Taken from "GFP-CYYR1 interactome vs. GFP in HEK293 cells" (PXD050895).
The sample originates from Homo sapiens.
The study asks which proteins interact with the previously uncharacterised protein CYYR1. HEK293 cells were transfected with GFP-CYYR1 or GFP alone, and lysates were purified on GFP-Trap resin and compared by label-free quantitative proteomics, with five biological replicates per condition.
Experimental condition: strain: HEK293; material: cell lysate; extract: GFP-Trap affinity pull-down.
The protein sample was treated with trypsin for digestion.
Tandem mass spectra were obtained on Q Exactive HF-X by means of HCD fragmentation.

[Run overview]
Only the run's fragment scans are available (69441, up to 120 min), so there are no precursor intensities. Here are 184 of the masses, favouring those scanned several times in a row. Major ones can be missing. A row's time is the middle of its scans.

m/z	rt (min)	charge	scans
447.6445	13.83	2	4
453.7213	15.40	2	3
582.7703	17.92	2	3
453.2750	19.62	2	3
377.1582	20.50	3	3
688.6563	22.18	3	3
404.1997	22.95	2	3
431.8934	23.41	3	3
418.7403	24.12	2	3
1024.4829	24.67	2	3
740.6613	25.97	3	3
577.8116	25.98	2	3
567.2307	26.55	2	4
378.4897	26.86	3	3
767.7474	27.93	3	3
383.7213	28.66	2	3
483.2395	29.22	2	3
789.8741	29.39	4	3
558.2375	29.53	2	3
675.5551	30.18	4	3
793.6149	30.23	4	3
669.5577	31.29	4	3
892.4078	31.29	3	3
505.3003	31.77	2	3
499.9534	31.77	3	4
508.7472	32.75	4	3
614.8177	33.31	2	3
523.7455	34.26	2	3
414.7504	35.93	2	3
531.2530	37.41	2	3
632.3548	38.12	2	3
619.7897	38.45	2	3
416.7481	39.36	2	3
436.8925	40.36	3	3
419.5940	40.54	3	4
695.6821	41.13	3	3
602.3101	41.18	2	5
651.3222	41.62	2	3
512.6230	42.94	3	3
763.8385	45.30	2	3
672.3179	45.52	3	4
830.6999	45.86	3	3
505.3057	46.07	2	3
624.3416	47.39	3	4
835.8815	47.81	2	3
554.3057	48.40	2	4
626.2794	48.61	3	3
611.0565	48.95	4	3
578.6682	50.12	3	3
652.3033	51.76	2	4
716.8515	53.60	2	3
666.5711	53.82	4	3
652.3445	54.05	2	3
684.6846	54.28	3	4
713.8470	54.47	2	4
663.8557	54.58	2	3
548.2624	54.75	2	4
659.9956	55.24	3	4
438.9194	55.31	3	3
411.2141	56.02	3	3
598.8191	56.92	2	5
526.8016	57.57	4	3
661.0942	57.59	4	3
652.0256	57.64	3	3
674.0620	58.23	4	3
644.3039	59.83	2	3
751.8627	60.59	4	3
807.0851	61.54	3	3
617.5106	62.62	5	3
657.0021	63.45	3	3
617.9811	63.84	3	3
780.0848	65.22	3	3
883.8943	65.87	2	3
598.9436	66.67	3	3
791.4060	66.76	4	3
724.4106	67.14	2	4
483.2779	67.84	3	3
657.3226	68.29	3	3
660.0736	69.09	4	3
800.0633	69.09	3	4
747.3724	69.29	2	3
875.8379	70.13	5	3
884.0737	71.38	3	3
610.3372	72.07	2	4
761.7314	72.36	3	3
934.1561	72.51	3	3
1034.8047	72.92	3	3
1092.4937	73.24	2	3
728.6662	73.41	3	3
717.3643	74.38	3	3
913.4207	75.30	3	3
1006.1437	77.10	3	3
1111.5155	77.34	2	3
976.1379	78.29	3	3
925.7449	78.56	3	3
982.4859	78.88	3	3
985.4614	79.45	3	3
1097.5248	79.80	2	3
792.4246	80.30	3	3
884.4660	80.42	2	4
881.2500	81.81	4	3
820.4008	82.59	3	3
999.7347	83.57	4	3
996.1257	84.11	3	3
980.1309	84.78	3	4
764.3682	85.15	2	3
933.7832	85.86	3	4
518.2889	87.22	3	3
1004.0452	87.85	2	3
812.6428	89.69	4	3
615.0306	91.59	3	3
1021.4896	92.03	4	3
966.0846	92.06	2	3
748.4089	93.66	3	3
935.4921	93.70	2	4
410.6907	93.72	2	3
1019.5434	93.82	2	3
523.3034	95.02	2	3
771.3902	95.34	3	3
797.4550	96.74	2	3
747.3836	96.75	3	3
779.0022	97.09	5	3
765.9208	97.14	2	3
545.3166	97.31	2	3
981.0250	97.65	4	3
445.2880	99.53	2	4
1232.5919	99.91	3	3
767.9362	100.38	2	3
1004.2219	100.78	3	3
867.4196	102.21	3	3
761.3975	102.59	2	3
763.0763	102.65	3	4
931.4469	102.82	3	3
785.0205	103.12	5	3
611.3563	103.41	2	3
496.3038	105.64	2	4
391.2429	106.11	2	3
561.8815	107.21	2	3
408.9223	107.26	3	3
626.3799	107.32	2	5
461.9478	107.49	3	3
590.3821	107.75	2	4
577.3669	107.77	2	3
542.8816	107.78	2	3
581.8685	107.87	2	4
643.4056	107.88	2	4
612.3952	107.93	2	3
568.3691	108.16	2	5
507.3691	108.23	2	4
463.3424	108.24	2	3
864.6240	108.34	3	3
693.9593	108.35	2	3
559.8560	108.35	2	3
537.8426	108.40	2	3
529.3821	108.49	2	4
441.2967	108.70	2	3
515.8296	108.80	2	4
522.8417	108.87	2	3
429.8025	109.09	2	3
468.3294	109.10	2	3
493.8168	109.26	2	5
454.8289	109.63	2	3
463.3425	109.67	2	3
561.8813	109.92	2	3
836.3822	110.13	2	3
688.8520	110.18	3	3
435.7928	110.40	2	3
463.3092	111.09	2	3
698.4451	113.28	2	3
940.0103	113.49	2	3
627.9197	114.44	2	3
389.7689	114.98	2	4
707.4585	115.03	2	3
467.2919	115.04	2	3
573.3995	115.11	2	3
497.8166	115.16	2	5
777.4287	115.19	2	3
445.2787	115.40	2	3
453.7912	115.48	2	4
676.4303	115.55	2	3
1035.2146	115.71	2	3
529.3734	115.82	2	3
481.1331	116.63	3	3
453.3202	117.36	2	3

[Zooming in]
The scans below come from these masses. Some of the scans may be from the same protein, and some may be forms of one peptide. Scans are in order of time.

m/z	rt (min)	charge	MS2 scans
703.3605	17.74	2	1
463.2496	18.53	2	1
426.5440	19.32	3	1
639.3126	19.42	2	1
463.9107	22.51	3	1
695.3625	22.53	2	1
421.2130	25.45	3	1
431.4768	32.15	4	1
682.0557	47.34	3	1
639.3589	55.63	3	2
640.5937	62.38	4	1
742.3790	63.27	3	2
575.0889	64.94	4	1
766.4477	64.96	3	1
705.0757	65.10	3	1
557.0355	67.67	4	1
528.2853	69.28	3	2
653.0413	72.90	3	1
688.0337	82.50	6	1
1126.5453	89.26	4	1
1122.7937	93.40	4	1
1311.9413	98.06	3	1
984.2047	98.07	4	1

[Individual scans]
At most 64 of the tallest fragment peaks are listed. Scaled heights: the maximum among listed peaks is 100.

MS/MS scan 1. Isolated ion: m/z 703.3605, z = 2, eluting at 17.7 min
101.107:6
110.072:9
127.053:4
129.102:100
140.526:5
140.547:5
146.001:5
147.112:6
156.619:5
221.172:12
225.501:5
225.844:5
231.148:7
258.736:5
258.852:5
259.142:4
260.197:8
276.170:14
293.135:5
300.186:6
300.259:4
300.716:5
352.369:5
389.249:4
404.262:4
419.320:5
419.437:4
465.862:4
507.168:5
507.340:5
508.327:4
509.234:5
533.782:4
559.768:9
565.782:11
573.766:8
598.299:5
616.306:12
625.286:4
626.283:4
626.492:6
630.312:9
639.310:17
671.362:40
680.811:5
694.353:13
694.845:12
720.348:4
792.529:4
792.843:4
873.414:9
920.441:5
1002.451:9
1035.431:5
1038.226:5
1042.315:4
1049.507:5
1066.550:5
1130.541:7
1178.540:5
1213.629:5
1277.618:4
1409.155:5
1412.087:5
Identified fragments:
a1 101.107
immonium H 110.072
y1-H2O 129.102
y1 147.112
b2-NH3 259.142
y2 260.197
b2 276.170
b3 404.262
y9-CH4SO²⁺ 533.782
y9²⁺ 565.782
b9²⁺ 573.766
b10²⁺ 630.312
y10²⁺ 639.310
precursor-CH4SO²⁺ 671.362
precursor-H2O²⁺ 694.353
precursor-NH3²⁺ 694.845
y7 873.414
y8 1002.451
y9-CH4SO 1066.550
y9 1130.541
y10 1277.618
Potential peptides:
- KFKEAEEM[Oxidation]HIK	very high
Protein: Amyloid protein-binding protein 2 (APPBP2, Q92624)

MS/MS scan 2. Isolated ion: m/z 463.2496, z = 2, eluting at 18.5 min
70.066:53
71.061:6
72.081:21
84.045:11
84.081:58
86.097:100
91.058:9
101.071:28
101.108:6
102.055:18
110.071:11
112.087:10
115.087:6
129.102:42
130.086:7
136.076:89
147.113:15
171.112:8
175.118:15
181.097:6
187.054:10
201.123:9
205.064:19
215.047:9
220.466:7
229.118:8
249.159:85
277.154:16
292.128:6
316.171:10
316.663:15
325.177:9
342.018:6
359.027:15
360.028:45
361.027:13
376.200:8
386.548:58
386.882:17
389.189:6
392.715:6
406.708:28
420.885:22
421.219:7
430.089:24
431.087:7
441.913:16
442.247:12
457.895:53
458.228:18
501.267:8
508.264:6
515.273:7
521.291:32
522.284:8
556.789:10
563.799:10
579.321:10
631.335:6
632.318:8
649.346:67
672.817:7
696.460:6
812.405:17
Identified fragments:
immonium Q-NH3 84.045
immonium K-NH3 84.081
immonium L/I 86.097
immonium Q 101.071
immonium K 101.108
immonium R-NH3 112.087
y1-H2O 129.102
y1-NH3 130.086
immonium Y 136.076
y1 147.113
a2 249.159
b2 277.154
y5-H2O²⁺ 316.171
y5-NH3²⁺ 316.663
y5²⁺ 325.177
y6²⁺ 406.708
y4 521.291
y5-H2O 631.335
y5-NH3 632.318
y5 649.346
y6 812.405
Potential peptides:
- LYQSMRK	high
Protein: Amyloid protein-binding protein 2 (APPBP2, Q92624)

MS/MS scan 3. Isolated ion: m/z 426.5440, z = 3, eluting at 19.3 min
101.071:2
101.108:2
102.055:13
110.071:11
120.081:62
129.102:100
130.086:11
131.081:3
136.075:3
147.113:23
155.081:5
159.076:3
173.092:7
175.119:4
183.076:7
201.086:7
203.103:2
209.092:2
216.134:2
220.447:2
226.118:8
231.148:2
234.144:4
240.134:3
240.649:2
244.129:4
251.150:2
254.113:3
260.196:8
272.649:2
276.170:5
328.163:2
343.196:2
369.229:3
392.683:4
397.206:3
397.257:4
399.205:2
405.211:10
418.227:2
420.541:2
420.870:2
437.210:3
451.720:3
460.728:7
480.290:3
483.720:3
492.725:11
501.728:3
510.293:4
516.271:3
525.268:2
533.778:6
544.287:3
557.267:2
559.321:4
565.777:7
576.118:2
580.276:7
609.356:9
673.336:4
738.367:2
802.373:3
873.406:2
Compared with scan 1, this peptide measures about 128.10 Da lighter. Shared peaks include that scan's y1, y2, y7 and y9²⁺. Moved by the same mass: scan 1's b3 to 276.170 (b2 here).
Identified fragments:
immonium K 101.108
immonium E 102.055
immonium H 110.071
immonium F 120.081
y1-H2O 129.102
y1-NH3 130.086
y1 147.113
internal-EA-CO 173.092
internal-EA-H2O 183.076
internal-EA 201.086
y4-CH4SO²⁺ 240.649
internal-HI 251.150
y2 260.196
y4²⁺ 272.649
b2 276.170
y5-H2O²⁺ 328.163
y6-H2O²⁺ 392.683
y3 397.257
b3 405.211
precursor-H2O³⁺ 420.541
precursor-NH3³⁺ 420.870
y7²⁺ 437.210
y4-CH4SO 480.290
y8-H2O²⁺ 492.725
y8²⁺ 501.728
y9-CH4SO²⁺ 533.778
y4 544.287
y9-NH3²⁺ 557.267
y9²⁺ 565.777
y5 673.336
y6 802.373
y7 873.406
Potential peptides:
- FKEAEEM[Oxidation]HIK	very high
Protein: Amyloid protein-binding protein 2 (APPBP2, Q92624)

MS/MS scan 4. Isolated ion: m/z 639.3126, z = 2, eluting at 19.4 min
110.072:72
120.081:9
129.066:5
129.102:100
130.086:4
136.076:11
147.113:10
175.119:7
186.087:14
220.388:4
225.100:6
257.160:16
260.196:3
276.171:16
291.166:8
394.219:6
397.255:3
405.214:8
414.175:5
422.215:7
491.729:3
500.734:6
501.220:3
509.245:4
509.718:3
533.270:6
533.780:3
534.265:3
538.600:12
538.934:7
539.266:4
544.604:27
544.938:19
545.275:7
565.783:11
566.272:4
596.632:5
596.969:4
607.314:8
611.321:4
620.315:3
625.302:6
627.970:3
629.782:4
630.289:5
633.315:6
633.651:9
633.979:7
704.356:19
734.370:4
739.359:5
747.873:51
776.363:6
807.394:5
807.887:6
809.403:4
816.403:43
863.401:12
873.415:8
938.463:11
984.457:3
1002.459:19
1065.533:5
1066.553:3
Same neutral mass as scan 3, at another charge and at about the same time. Recurring here: that scan's b2, b3, y1, y2, y3, y7 and y9²⁺.
Identified fragments:
immonium H 110.072
immonium F 120.081
y1-H2O 129.102
y1-NH3 130.086
y1 147.113
y2 260.196
b2 276.171
y3 397.255
b3 405.214
b8²⁺ 509.718
y9-CH4SO²⁺ 533.780
y9²⁺ 565.783
precursor-CH4SO²⁺ 607.314
y7 873.415
y8-CH4SO 938.463
y8-H2O 984.457
y8 1002.459
y9-CH4SO 1066.553
Potential peptides:
- FKEAEEM[Oxidation]HIK	very high
Protein: Amyloid protein-binding protein 2 (APPBP2, Q92624)
Probable second peptide in the scan: GAGVHSGERPPHSLSSNAR/3 at m/z 639.32, with b2 129.066, y1 175.119, b3 186.087, b5 422.215, b6 509.245, y5 534.265, b7 566.272

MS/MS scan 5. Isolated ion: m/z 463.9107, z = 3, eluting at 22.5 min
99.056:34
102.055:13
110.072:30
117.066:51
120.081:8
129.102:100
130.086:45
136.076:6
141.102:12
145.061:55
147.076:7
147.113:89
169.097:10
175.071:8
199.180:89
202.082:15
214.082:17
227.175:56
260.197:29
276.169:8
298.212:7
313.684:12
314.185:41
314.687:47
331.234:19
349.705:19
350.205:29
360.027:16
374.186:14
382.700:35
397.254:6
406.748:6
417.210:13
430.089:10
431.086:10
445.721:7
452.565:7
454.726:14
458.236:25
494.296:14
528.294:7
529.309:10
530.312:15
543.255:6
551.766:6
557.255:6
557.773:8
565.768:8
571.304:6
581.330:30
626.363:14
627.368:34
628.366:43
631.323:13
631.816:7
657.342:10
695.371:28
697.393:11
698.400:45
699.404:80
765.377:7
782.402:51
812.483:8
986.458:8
Relative to scan 1, the neutral mass is about 16.00 Da lighter. Shared peaks include that scan's b2, y1 and y2. Shifted by that mass, divided by the ion's charge: scan 1's b9²⁺ to 565.768, y8 to 986.458, y9²⁺ to 557.773, y10²⁺ to 631.323.
Identified fragments:
immonium E 102.055
immonium H 110.072
immonium F 120.081
y1-H2O 129.102
y1-NH3 130.086
y1 147.113
y2 260.197
b2 276.169
y3 397.254
precursor-NH3³⁺ 458.236
y4 528.294
b9-NH3²⁺ 557.255
y9²⁺ 557.773
b9²⁺ 565.768
y10²⁺ 631.323
y5 657.342
y8 986.458
Potential peptides:
- KFKEAEEMHIK	very high
Protein: Amyloid protein-binding protein 2 (APPBP2, Q92624)
Probable second peptide in the scan: GSSNSYAIK/2 at m/z 463.73, with b2 145.061, y3 331.234, y4 494.296, y5 581.330, y6 695.371, y7 782.402

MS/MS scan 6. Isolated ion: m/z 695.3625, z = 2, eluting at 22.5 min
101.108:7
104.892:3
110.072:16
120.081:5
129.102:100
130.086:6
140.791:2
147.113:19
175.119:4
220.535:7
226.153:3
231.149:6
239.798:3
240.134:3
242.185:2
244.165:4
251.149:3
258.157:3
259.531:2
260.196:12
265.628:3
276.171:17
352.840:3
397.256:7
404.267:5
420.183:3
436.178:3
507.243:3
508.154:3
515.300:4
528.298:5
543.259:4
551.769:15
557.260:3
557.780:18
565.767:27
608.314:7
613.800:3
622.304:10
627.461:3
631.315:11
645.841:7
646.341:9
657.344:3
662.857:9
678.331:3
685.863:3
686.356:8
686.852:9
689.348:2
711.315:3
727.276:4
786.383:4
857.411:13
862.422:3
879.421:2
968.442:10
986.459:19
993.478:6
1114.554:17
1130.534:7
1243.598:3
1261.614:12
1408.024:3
The same neutral mass as scan 5, at another charge and at about the same time. Recurring here: that scan's y1, y2, y3, y4, y5, y8, y9²⁺ and y10²⁺.
Identified fragments:
a1 101.108
immonium H 110.072
immonium F 120.081
y1-H2O 129.102
y1-NH3 130.086
y1 147.113
y2-H2O 242.185
internal-HI 251.149
b2-H2O 258.157
y2 260.196
b2 276.171
y3 397.256
b3 404.267
b4-H2O 515.300
y4 528.298
b9-NH3²⁺ 557.260
y9²⁺ 557.780
b9²⁺ 565.767
b10-NH3²⁺ 613.800
b10²⁺ 622.304
y10²⁺ 631.315
y5 657.344
precursor-H2O²⁺ 686.356
precursor-NH3²⁺ 686.852
y6 786.383
y7 857.411
b7 862.422
y8-H2O 968.442
y8 986.459
b8 993.478
y9 1114.554
b9 1130.534
b10 1243.598
y10 1261.614
Potential peptides:
- KFKEAEEMHIK	very high
Protein: Amyloid protein-binding protein 2 (APPBP2, Q92624)

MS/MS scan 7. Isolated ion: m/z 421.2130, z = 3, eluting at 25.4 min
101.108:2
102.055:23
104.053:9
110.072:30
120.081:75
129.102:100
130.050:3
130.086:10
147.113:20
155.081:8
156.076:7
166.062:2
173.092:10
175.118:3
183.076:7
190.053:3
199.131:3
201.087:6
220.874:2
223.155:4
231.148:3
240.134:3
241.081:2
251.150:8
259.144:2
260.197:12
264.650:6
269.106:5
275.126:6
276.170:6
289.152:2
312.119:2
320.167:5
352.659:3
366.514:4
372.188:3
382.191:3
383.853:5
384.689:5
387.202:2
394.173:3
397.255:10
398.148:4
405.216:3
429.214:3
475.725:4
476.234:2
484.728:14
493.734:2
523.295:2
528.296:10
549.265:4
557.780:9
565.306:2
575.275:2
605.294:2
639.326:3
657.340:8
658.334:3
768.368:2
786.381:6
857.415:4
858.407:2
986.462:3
Compared with scan 3, the neutral mass is about 15.99 Da lighter. Recurring here: that scan's b2, b3, y1, y2 and y3. Shifted by that mass, divided by the ion's charge: scan 3's y4 to 528.296, y4²⁺ to 264.650, y5 to 657.340, y6 to 786.381, y7 to 857.415.
Identified fragments:
immonium K 101.108
immonium E 102.055
immonium M 104.053
immonium H 110.072
immonium F 120.081
y1-H2O 129.102
y1-NH3 130.086
y1 147.113
internal-EA-CO 173.092
internal-EA-H2O 183.076
y3²⁺ 199.131
internal-EA 201.087
internal-HI-CO 223.155
internal-HI 251.150
b2-NH3 259.144
y2 260.197
y4²⁺ 264.650
internal-MH 269.106
b2 276.170
y5-H2O²⁺ 320.167
y9³⁺ 372.188
internal-MHI 382.191
y6-H2O²⁺ 384.689
b3-H2O 387.202
y3 397.255
internal-EMH 398.148
b3 405.216
y7²⁺ 429.214
y8-H2O²⁺ 484.728
y8²⁺ 493.734
y4 528.296
y9²⁺ 557.780
b5 605.294
y5-H2O 639.326
y5 657.340
y6-H2O 768.368
y6 786.381
y7 857.415
y8 986.462
Potential peptides:
- FKEAEEMHIK	very high
Protein: Amyloid protein-binding protein 2 (APPBP2, Q92624)

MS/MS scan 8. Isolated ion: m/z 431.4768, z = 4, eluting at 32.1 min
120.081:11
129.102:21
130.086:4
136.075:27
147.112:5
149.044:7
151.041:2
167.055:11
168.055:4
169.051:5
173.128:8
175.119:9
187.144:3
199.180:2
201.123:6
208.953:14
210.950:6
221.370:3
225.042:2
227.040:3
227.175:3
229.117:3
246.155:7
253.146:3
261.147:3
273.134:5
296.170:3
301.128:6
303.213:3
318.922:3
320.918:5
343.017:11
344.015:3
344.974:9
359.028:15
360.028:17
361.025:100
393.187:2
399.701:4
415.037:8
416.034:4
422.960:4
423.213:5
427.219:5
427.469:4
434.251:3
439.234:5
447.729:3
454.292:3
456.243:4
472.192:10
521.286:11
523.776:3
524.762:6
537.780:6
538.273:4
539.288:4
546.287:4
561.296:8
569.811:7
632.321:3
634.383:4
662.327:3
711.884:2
Identified fragments:
y1-H2O 129.102
y1-NH3 130.086
immonium Y 136.075
y1 147.112
y4²⁺ 261.147
a2 273.134
b2 301.128
y2 303.213
b7²⁺ 399.701
precursor-NH3⁴⁺ 427.219
precursor-NH3⁴⁺ 13C 427.469
y3 434.251
b8-NH3²⁺ 447.729
b8²⁺ 456.243
b4 472.192
y4 521.286
b9²⁺ 537.780
y9-NH3²⁺ 561.296
y9²⁺ 569.811
y5-NH3 632.321
y12²⁺ 711.884
Potential peptides:
- HYGNLGRLYQSMRK	very high
Protein: Amyloid protein-binding protein 2 (APPBP2, Q92624)

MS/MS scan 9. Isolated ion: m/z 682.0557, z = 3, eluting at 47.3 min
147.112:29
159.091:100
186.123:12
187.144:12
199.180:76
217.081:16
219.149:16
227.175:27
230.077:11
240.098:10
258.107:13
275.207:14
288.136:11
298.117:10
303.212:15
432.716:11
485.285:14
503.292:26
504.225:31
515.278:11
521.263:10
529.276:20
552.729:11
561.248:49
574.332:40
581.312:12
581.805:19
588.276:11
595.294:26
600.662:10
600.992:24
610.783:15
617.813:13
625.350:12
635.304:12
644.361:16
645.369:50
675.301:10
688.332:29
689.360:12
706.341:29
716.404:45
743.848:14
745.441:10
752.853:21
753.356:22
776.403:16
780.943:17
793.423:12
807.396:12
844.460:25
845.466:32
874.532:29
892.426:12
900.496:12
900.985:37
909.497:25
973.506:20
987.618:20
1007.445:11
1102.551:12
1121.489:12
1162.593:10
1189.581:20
Identified fragments:
y1 147.112
a2 199.180
b2 227.175
y2 275.207
b9²⁺ 529.276
y17³⁺ 644.361
y14²⁺ 780.943
b14²⁺ 793.423
b7 807.396
y15²⁺ 845.466
y8 874.532
y16-H2O²⁺ 900.496
y16-NH3²⁺ 900.985
y16²⁺ 909.497
y9 987.618
Potential peptides:
- LLQEAHDLHLSSLQLAKK	very high
Protein: Amyloid protein-binding protein 2 (APPBP2, Q92624)
Probable second peptide in the scan: VFHHNAWDNVEWSEEQAAAAERK/4 at m/z 681.82, with y2 303.212, y4 503.292, b4 521.263, y5 574.332, b5 635.304, y6 645.369, b6 706.341, y7 716.404, y8 844.460, y9 973.506, b8 1007.445, y10 1102.551, b9 1121.489, y11 1189.581

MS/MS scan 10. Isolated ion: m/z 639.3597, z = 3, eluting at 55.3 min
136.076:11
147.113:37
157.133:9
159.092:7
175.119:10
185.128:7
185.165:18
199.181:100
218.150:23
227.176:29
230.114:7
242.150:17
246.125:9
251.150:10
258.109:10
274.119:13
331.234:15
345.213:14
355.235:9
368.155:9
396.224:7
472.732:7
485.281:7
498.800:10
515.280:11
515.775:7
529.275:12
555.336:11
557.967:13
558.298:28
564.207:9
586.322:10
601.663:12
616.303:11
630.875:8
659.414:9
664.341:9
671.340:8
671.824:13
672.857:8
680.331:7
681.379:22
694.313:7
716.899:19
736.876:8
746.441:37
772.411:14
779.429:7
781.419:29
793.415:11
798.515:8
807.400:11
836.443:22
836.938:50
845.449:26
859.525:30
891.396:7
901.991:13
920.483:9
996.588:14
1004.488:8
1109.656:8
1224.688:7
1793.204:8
Against scan 9, the neutral mass is about 128.09 Da lighter. Shared peaks include scan 9's b2, b7, b9²⁺, b14²⁺ and y1. Shifted by that mass, divided by the ion's charge: scan 9's y8 to 746.441 (y7 here), y9 to 859.525 (y8 here), y14²⁺ to 716.899 (y13²⁺ here), y15²⁺ to 781.419 (y14²⁺ here), y16²⁺ to 845.449 (y15²⁺ here).
Identified fragments:
y1 147.113
internal-LA-CO 157.133
internal-LA 185.128
a2 199.181
y2 218.150
b2 227.176
internal-QE-CO 230.114
internal-LQ 242.150
internal-LH 251.150
internal-QE 258.109
y3 331.234
b3 355.235
y9²⁺ 498.800
b9²⁺ 529.275
y10²⁺ 555.336
y16³⁺ 601.663
y6 659.414
b12-NH3²⁺ 664.341
y12²⁺ 681.379
y13²⁺ 716.899
y7 746.441
y14-H2O²⁺ 772.411
y14²⁺ 781.419
b14²⁺ 793.415
b7 807.400
y15-H2O²⁺ 836.443
y15-NH3²⁺ 836.938
y15²⁺ 845.449
y8 859.525
y16²⁺ 901.991
b8 920.483
y9 996.588
y11 1224.688
Potential peptides:
- LLQEAHDLHLSSLQLAK	very high
Protein: Amyloid protein-binding protein 2 (APPBP2, Q92624)

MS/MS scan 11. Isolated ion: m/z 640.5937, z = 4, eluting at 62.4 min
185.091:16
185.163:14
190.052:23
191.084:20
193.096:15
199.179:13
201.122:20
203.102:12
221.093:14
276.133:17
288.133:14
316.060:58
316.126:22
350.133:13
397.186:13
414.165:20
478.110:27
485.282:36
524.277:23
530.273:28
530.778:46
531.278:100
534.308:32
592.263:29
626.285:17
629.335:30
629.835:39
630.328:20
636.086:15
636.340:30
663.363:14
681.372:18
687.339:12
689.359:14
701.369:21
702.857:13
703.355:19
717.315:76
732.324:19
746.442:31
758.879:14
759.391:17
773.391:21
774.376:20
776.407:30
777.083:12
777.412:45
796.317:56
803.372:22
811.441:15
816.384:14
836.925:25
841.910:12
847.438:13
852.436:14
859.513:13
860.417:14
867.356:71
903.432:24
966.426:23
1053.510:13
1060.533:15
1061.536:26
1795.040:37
Relative to scan 10, this peptide measures about 643.29 Da heavier. Recurring here: that scan's y7, y8 and y12²⁺.
Identified fragments:
y2-NH3 201.122
a2 203.102
b5-H2O 626.285
precursor-H2O⁴⁺ 636.086
precursor-NH3⁴⁺ 636.340
y12²⁺ 681.372
y7 746.442
b13-H2O²⁺ 773.391
y20³⁺ 777.083
y15-NH3²⁺ 836.925
b14-H2O²⁺ 841.910
y8 859.513
Potential peptides:
- ETEQRLLQEAHDLHLSSLQLAK	low
Protein: Amyloid protein-binding protein 2 (APPBP2, Q92624), if the peptide is right

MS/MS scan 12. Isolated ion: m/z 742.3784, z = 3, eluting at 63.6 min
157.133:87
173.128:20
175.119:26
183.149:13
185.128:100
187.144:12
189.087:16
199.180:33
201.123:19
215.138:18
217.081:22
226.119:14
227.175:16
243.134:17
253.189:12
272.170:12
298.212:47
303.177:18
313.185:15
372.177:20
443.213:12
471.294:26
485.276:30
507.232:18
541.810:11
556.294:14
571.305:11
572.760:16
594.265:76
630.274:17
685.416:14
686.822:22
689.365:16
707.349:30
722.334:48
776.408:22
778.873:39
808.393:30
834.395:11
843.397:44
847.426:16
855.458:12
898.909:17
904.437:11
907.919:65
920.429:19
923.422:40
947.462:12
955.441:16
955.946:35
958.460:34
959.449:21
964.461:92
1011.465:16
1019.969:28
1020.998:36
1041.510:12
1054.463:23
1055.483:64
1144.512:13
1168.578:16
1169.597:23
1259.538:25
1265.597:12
Identified fragments:
a2 157.133
y1 175.119
b2 185.128
internal-LI-CO 199.180
internal-LE-CO 215.138
internal-LI 227.175
internal-LE 243.134
b3 298.212
y2 303.177
internal-LEE 372.177
internal-EEIA 443.213
y9²⁺ 572.760
y10²⁺ 630.274
y11²⁺ 686.822
y12²⁺ 722.334
y13²⁺ 778.873
y14-H2O²⁺ 834.395
y14²⁺ 843.397
y15-H2O²⁺ 898.909
y15²⁺ 907.919
y16-NH3²⁺ 955.946
y16²⁺ 964.461
y17²⁺ 1020.998
y8 1041.510
y9 1144.512
y10 1259.538
Potential peptides:
- ALILEEIAIDCHNKETEQR	very high
Protein: Amyloid protein-binding protein 2 (APPBP2, Q92624)
Probable second peptide in the scan: IAQATDRSDPLMDTLSSMNR/3 at m/z 741.36, with b3 313.185, y4 507.232, y5 594.265, y6 707.349, y7 808.393, y8 923.422, b9 958.460, y9 1054.463

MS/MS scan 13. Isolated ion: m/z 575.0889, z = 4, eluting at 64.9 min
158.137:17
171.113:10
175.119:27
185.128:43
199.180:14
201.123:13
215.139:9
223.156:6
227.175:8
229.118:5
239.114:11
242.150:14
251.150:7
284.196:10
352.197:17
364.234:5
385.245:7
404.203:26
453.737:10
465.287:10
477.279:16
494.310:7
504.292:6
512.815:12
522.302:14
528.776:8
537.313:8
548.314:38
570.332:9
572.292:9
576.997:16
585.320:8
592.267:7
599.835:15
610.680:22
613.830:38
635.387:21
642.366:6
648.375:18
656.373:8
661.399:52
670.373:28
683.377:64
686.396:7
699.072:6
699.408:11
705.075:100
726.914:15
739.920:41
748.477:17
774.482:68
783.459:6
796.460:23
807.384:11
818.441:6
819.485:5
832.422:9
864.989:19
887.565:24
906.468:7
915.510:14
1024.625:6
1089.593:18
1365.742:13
Identified fragments:
internal-IG 171.113
y1 175.119
b2 185.128
internal-II-CO 199.180
internal-IT 215.139
internal-HI-CO 223.156
internal-II 227.175
internal-TH 239.114
b3 242.150
internal-HI 251.150
internal-IGI 284.196
internal-ITH 352.197
internal-HIL 364.234
internal-GIIT 385.245
y4 477.279
y9²⁺ 512.815
y5 548.314
y10²⁺ 570.332
y15³⁺ 576.997
y16³⁺ 610.680
y17³⁺ 648.375
y6 661.399
y12²⁺ 683.377
y19³⁺ 705.075
y13²⁺ 739.920
y7 774.482
y14²⁺ 796.460
y15²⁺ 864.989
y8 887.565
y16²⁺ 915.510
y9 1024.625
y12 1365.742
Potential peptides:
- AIGIITHILPEDHLLLASSKR	very high
Protein: Amyloid protein-binding protein 2 (APPBP2, Q92624)

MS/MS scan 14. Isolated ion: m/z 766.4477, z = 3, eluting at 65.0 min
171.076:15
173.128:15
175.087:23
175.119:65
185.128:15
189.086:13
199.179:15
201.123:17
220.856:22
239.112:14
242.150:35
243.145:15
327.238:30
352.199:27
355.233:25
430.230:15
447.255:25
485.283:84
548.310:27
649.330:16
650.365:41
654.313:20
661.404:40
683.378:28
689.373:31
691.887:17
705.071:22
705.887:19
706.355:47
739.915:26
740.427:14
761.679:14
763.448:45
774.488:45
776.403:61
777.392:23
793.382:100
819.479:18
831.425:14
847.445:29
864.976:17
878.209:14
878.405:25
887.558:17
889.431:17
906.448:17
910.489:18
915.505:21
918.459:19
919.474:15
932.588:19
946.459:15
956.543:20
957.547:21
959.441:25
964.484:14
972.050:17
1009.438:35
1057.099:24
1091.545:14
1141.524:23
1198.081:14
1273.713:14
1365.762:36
The same neutral mass as scan 13, in a different charge state and at about the same time. The peaks in common include scan 13's y7, y8, y12, y12²⁺, y13²⁺, y15²⁺, y16²⁺ and y19³⁺.
Identified fragments:
y1 175.119
b2 185.128
b3 242.150
a4 327.238
internal-ITH 352.199
b4 355.233
y5 548.310
y6 661.404
y12²⁺ 683.378
y19³⁺ 705.071
b13²⁺ 705.887
y13²⁺ 739.915
y7 774.488
y15²⁺ 864.976
y8 887.558
y16²⁺ 915.505
b9 932.588
y17²⁺ 972.050
y19²⁺ 1057.099
b12 1273.713
y12 1365.762
Potential peptides:
- AIGIITHILPEDHLLLASSKR	very high
Protein: Amyloid protein-binding protein 2 (APPBP2, Q92624)

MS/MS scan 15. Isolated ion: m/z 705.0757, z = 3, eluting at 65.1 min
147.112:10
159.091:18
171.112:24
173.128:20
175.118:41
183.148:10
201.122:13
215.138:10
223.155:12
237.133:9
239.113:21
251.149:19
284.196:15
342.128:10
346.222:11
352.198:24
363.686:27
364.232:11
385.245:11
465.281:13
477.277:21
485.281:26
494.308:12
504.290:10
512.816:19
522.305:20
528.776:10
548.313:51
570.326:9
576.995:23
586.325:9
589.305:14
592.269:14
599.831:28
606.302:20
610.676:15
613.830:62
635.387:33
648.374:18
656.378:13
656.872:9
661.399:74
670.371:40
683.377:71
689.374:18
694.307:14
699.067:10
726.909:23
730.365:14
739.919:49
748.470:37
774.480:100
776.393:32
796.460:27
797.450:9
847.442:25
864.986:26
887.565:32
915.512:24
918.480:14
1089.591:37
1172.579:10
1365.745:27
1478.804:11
Relative to scan 14, this peptide measures about 184.12 Da lighter. Shared peaks include scan 14's y6, y7, y8, y12, y12²⁺, y13²⁺, y15²⁺ and y16²⁺. Shifted by that mass, divided by the ion's charge: that scan's b4 to 171.112 (b2 here), b9 to 748.470 (b7 here), b12 to 1089.591 (b10 here), b13²⁺ to 613.830 (b11²⁺ here).
Identified fragments:
b2 171.112
y1 175.118
internal-IT 215.138
internal-HI-CO 223.155
internal-TH 239.113
internal-HI 251.149
b3 284.196
internal-PED 342.128
internal-ITH 352.198
internal-HIL 364.232
b4 385.245
internal-IITH 465.281
y4 477.277
a5 494.308
b5-H2O 504.290
y9²⁺ 512.816
b5 522.305
y5 548.313
y10²⁺ 570.326
internal-PEDHL 592.269
y16³⁺ 610.676
b11²⁺ 613.830
b6 635.387
y17³⁺ 648.374
y6 661.399
b12²⁺ 670.371
y12²⁺ 683.377
precursor-H2O³⁺ 699.067
b13²⁺ 726.909
y13²⁺ 739.919
b7 748.470
y7 774.480
y14²⁺ 796.460
y15²⁺ 864.986
y8 887.565
y16²⁺ 915.512
b10 1089.591
y12 1365.745
Potential peptides:
- GIITHILPEDHLLLASSKR	very high
Protein: Amyloid protein-binding protein 2 (APPBP2, Q92624)

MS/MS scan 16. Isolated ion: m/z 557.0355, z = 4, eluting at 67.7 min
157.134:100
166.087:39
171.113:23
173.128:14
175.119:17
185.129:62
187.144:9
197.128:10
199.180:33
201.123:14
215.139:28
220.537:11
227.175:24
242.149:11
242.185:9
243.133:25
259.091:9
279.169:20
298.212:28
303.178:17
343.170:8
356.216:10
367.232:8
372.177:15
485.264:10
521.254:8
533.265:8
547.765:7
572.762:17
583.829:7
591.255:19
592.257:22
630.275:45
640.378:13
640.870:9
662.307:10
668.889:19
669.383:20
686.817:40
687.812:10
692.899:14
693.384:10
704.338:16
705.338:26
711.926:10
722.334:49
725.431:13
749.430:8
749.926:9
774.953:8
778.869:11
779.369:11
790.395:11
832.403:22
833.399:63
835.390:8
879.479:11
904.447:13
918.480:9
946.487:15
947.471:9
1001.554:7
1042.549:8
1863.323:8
The same neutral mass as scan 12, in a different charge state, but 4 min later. Shared peaks include that scan's b3, y1, y2, y9²⁺, y10²⁺, y11²⁺, y12²⁺ and y13²⁺.
Identified fragments:
a2 157.134
y1 175.119
b2 185.129
b3 298.212
y2 303.178
internal-ILE 356.216
internal-LEE 372.177
y8²⁺ 521.254
y4 533.265
y9²⁺ 572.762
y10²⁺ 630.275
y5 662.307
b6 669.383
y11²⁺ 686.817
y12²⁺ 722.334
y13²⁺ 778.869
y13²⁺ 13C 779.369
y6 790.395
y7 904.447
Potential peptides:
- ALILEEIAIDCHNKETEQR	very high
Protein: Amyloid protein-binding protein 2 (APPBP2, Q92624)

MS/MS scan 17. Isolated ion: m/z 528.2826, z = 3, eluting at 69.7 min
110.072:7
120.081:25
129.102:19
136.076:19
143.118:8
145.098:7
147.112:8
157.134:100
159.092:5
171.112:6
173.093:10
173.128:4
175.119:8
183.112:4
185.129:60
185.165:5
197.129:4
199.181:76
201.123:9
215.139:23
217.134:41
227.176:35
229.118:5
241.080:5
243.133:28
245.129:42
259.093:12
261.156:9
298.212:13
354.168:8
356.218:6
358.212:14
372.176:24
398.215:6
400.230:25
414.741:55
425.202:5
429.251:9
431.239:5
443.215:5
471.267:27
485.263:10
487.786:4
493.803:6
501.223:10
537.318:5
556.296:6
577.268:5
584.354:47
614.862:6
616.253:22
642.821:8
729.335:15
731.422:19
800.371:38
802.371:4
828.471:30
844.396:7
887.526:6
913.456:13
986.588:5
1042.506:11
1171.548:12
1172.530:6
Identified fragments:
immonium H 110.072
y1-H2O 129.102
y1 147.112
a2 157.134
b2 185.129
y2 261.156
b3 298.212
internal-LEE-H2O 354.168
internal-ILE 356.218
internal-LEE 372.176
y3 398.215
internal-EEIA 443.215
internal-ILEE 485.263
y4 501.223
y10-H2O²⁺ 577.268
y5 616.253
y11²⁺ 642.821
y6 729.335
y7 800.371
y8 913.456
y9 1042.506
y10 1171.548
Potential peptides:
- ALILEEIAIDCHNK as its M+1 isotope	very high
Protein: Amyloid protein-binding protein 2 (APPBP2, Q92624)

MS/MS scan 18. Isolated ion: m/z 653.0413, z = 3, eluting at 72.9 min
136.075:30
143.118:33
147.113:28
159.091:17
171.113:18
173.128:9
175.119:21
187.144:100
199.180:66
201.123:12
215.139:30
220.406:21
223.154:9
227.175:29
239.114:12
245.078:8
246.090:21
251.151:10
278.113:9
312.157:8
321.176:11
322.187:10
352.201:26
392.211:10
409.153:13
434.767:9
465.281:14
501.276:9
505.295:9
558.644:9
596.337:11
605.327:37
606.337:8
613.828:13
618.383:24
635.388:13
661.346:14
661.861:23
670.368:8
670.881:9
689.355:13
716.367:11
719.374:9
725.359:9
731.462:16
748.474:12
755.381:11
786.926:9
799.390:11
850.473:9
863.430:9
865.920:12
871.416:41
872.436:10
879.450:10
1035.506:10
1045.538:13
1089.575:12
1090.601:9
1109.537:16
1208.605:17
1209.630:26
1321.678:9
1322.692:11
Against scan 15, this peptide measures about 156.10 Da lighter. Shared peaks include that scan's b2, b6, b7, b10, b11²⁺ and b12²⁺. Shifted by that mass: that scan's y4 to 321.176 (y3 here), y5 to 392.211 (y4 here), y6 to 505.295 (y5 here), y7 to 618.383 (y6 here), y8 to 731.462 (y7 here).
Identified fragments:
a2 143.118
y1 147.113
b2 171.113
y3 321.176
y4 392.211
y8²⁺ 434.767
internal-IITH 465.281
y5 505.295
y15³⁺ 558.644
y16³⁺ 596.337
y11²⁺ 605.327
b11²⁺ 613.828
y6 618.383
b6 635.388
y12²⁺ 661.861
b12²⁺ 670.368
y7 731.462
b7 748.474
y14²⁺ 786.926
b10 1089.575
y11 1209.630
Potential peptides:
- GIITHILPEDHLLLASSK	very high
Protein: Amyloid protein-binding protein 2 (APPBP2, Q92624)

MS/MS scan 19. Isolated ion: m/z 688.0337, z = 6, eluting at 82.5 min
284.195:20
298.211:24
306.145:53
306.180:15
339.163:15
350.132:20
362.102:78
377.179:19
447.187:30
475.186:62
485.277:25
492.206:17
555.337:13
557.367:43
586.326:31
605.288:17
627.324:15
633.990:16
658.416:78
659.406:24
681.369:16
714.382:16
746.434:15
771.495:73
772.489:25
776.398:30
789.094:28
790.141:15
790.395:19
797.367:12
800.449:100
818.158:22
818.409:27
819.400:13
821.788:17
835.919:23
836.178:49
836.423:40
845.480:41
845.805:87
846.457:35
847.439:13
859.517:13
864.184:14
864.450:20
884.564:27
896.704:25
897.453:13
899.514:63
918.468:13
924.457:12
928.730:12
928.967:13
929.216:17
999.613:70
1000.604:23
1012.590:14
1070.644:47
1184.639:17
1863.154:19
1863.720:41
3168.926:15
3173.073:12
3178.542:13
Identified fragments:
b3 298.211
y10²⁺ 555.337
y6 659.406
y12²⁺ 681.369
y7 746.434
y8 859.517
b16²⁺ 897.453
Potential peptides:
- ALILEEIAIDCHNKETEQRLLQEAHDLHLSSLQLAK as its M+1 isotope	low
Protein: Amyloid protein-binding protein 2 (APPBP2, Q92624), if the peptide is right

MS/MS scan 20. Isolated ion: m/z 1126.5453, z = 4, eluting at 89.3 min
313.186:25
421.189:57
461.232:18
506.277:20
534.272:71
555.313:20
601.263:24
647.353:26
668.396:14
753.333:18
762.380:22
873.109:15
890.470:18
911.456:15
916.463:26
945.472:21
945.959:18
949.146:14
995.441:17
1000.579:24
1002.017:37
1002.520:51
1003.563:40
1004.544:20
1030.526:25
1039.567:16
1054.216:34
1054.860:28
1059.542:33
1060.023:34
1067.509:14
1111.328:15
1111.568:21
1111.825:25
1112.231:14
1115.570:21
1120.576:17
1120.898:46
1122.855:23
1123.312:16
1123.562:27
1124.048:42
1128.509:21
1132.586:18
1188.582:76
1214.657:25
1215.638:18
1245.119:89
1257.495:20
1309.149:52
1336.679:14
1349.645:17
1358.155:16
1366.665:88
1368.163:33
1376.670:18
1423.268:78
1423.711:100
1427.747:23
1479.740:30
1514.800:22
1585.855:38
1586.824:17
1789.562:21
Identified fragments:
b3 313.186
y4 461.232
y6 753.333
y8 995.441
y10 1257.495
Potential peptides:
- AIQIKEQLLGQEDYEVALSVGHLASLYNYDM[Oxidation]NQYENAEK	low
Protein: Amyloid protein-binding protein 2 (APPBP2, Q92624), if the peptide is right
Probable second peptide in the scan: AFAMIIDKLEEDINSSMTNSTAASRPPVTLR/3 at m/z 1126.90, with b4 421.189, b5 534.272, b6 647.353, b7 762.380, b8 890.470, b9 1003.563, b12 1376.670

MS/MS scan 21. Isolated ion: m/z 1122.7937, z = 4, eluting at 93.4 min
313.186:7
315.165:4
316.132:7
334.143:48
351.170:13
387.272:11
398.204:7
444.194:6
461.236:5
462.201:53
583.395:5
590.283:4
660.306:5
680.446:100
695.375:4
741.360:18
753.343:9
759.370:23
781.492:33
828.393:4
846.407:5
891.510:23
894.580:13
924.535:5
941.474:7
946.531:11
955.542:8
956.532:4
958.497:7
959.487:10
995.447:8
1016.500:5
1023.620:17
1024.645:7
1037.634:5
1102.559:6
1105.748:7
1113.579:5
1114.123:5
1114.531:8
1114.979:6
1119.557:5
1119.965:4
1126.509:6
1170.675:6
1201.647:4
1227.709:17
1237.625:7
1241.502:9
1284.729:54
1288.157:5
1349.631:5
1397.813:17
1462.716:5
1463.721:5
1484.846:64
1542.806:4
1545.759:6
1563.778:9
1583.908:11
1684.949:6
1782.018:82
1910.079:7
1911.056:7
Identified fragments:
b3 313.186
y4 461.236
y5 590.283
y6 753.343
b8 924.535
y8 995.447
b9 1037.634
y10 1241.502
b28²⁺ 1542.806
Potential peptides:
- AIQIKEQLLGQ[Deamidated]EDYEVALSVGHLASLYNYDMNQYENAEK	very low
- AIQIKEQLLGQEDYEVALSVGHLASLYN[Deamidated]YDMNQYENAEK	very low
- AIQIKEQLLGQEDYEVALSVGHLASLYNYDMNQYENAEK as its M+1 isotope	very low
Protein: Amyloid protein-binding protein 2 (APPBP2, Q92624), if the peptide is right

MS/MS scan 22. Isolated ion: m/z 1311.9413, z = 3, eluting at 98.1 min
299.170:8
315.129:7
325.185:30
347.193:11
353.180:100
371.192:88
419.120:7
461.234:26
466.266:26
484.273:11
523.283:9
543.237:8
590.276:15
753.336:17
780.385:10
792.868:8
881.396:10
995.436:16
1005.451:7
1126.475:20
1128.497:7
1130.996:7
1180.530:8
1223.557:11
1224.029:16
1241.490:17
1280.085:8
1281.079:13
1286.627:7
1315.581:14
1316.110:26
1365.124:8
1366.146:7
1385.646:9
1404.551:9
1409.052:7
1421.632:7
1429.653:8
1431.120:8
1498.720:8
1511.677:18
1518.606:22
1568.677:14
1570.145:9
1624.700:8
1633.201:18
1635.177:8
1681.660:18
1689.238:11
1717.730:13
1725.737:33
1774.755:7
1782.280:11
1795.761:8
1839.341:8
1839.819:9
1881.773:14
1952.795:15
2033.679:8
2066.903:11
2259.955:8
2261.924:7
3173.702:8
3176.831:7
Identified fragments:
internal-LGQ 299.170
internal-GQE 315.129
y3 347.193
b3-H2O 353.180
b3 371.192
y4 461.234
b4-H2O 466.266
b4 484.273
b5-H2O 523.283
y5 590.276
y6 753.336
b7-H2O 780.385
y7 881.396
y8 995.436
y9 1126.475
y21²⁺ 1223.557
y10 1241.490
y22²⁺ 1280.085
y23²⁺ 1315.581
y24²⁺ 1365.124
y11 1404.551
y25²⁺ 1429.653
y12 1518.606
y27²⁺ 1568.677
y28-NH3²⁺ 1624.700
y28²⁺ 1633.201
y13 1681.660
y30²⁺ 1725.737
y31²⁺ 1782.280
y15 1881.773
y16 1952.795
y19 2259.955
Potential peptides:
- EQLLGQEDYEVALSVGHLASLYNYDMNQYENAEK	very high
Protein: Amyloid protein-binding protein 2 (APPBP2, Q92624)

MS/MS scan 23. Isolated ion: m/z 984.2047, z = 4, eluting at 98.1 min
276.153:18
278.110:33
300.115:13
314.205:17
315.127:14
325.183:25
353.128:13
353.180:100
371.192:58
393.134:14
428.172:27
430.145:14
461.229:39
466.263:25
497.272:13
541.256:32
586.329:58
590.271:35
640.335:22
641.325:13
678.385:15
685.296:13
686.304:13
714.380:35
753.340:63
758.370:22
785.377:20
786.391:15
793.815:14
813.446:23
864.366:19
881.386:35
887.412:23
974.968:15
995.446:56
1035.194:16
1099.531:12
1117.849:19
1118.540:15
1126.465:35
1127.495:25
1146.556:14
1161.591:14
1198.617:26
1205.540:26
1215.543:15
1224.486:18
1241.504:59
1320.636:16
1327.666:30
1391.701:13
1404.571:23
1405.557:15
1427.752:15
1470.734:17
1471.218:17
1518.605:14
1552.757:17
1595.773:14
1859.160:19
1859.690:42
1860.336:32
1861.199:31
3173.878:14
Same neutral mass as scan 22, in a different charge state and at about the same time. Shared peaks include scan 22's y5, y6, y7, y8, y9, y10, y11 and y12.
Identified fragments:
y2 276.153
internal-YN 278.110
internal-GQE 315.127
b3-H2O 353.180
b3 371.192
y4 461.229
b4-H2O 466.263
y5 590.271
y6 753.340
y7-NH3 864.366
y7 881.386
y8 995.446
b21-NH3²⁺ 1118.540
y9 1126.465
b10 1205.540
y10-NH3 1224.486
y10 1241.504
y11 1404.571
b13-H2O 1470.734
y12 1518.605
Potential peptides:
- EQLLGQEDYEVALSVGHLASLYNYDMNQYENAEK	high
Protein: Amyloid protein-binding protein 2 (APPBP2, Q92624)

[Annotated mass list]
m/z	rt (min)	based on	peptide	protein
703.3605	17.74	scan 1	KFKEAEEM[Oxidation]HIK	APPBP2
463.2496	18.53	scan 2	LYQSMRK	APPBP2
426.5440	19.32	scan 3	FKEAEEM[Oxidation]HIK	APPBP2
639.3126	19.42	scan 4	FKEAEEM[Oxidation]HIK	APPBP2
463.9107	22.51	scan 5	KFKEAEEMHIK	APPBP2
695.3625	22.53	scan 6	KFKEAEEMHIK	APPBP2
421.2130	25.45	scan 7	FKEAEEMHIK	APPBP2
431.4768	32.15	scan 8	HYGNLGRLYQSMRK	APPBP2
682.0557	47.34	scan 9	LLQEAHDLHLSSLQLAKK	APPBP2
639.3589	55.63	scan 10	LLQEAHDLHLSSLQLAK	APPBP2
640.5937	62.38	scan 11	ETEQRLLQEAHDLHLSSLQLAK (uncertain)	APPBP2, if the peptide is right
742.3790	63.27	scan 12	ALILEEIAIDCHNKETEQR	APPBP2
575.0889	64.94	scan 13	AIGIITHILPEDHLLLASSKR	APPBP2
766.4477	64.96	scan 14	AIGIITHILPEDHLLLASSKR	APPBP2
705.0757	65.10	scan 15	GIITHILPEDHLLLASSKR	APPBP2
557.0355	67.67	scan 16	ALILEEIAIDCHNKETEQR	APPBP2
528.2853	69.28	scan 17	ALILEEIAIDCHNK as its M+1 isotope	APPBP2
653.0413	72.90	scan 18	GIITHILPEDHLLLASSK	APPBP2
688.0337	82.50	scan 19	ALILEEIAIDCHNKETEQRLLQEAHDLHLSSLQLAK as its M+1 isotope (uncertain)	APPBP2, if the peptide is right
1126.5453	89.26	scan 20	AIQIKEQLLGQEDYEVALSVGHLASLYNYDM[Oxidation]NQYENAEK (uncertain)	APPBP2, if the peptide is right
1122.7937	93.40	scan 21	AIQIKEQLLGQ[Deamidated]EDYEVALSVGHLASLYNYDMNQYENAEK (only a guess)	APPBP2, if the peptide is right
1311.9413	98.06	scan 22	EQLLGQEDYEVALSVGHLASLYNYDMNQYENAEK	APPBP2
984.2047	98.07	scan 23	EQLLGQEDYEVALSVGHLASLYNYDMNQYENAEK	APPBP2

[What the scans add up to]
- Scans 1, 2, 3, 4, 5, 6, 7, 8, 9, 10, 12, 13, 14, 15, 16, 17, 18, 22 and 23: 12 peptides of Amyloid protein-binding protein 2 (APPBP2, Q92624). These scans cover residues 360-380, 383-419, 431-454 and 460-493 of its 585 residues. Scans 11, 19, 20 and 21 may belong here too.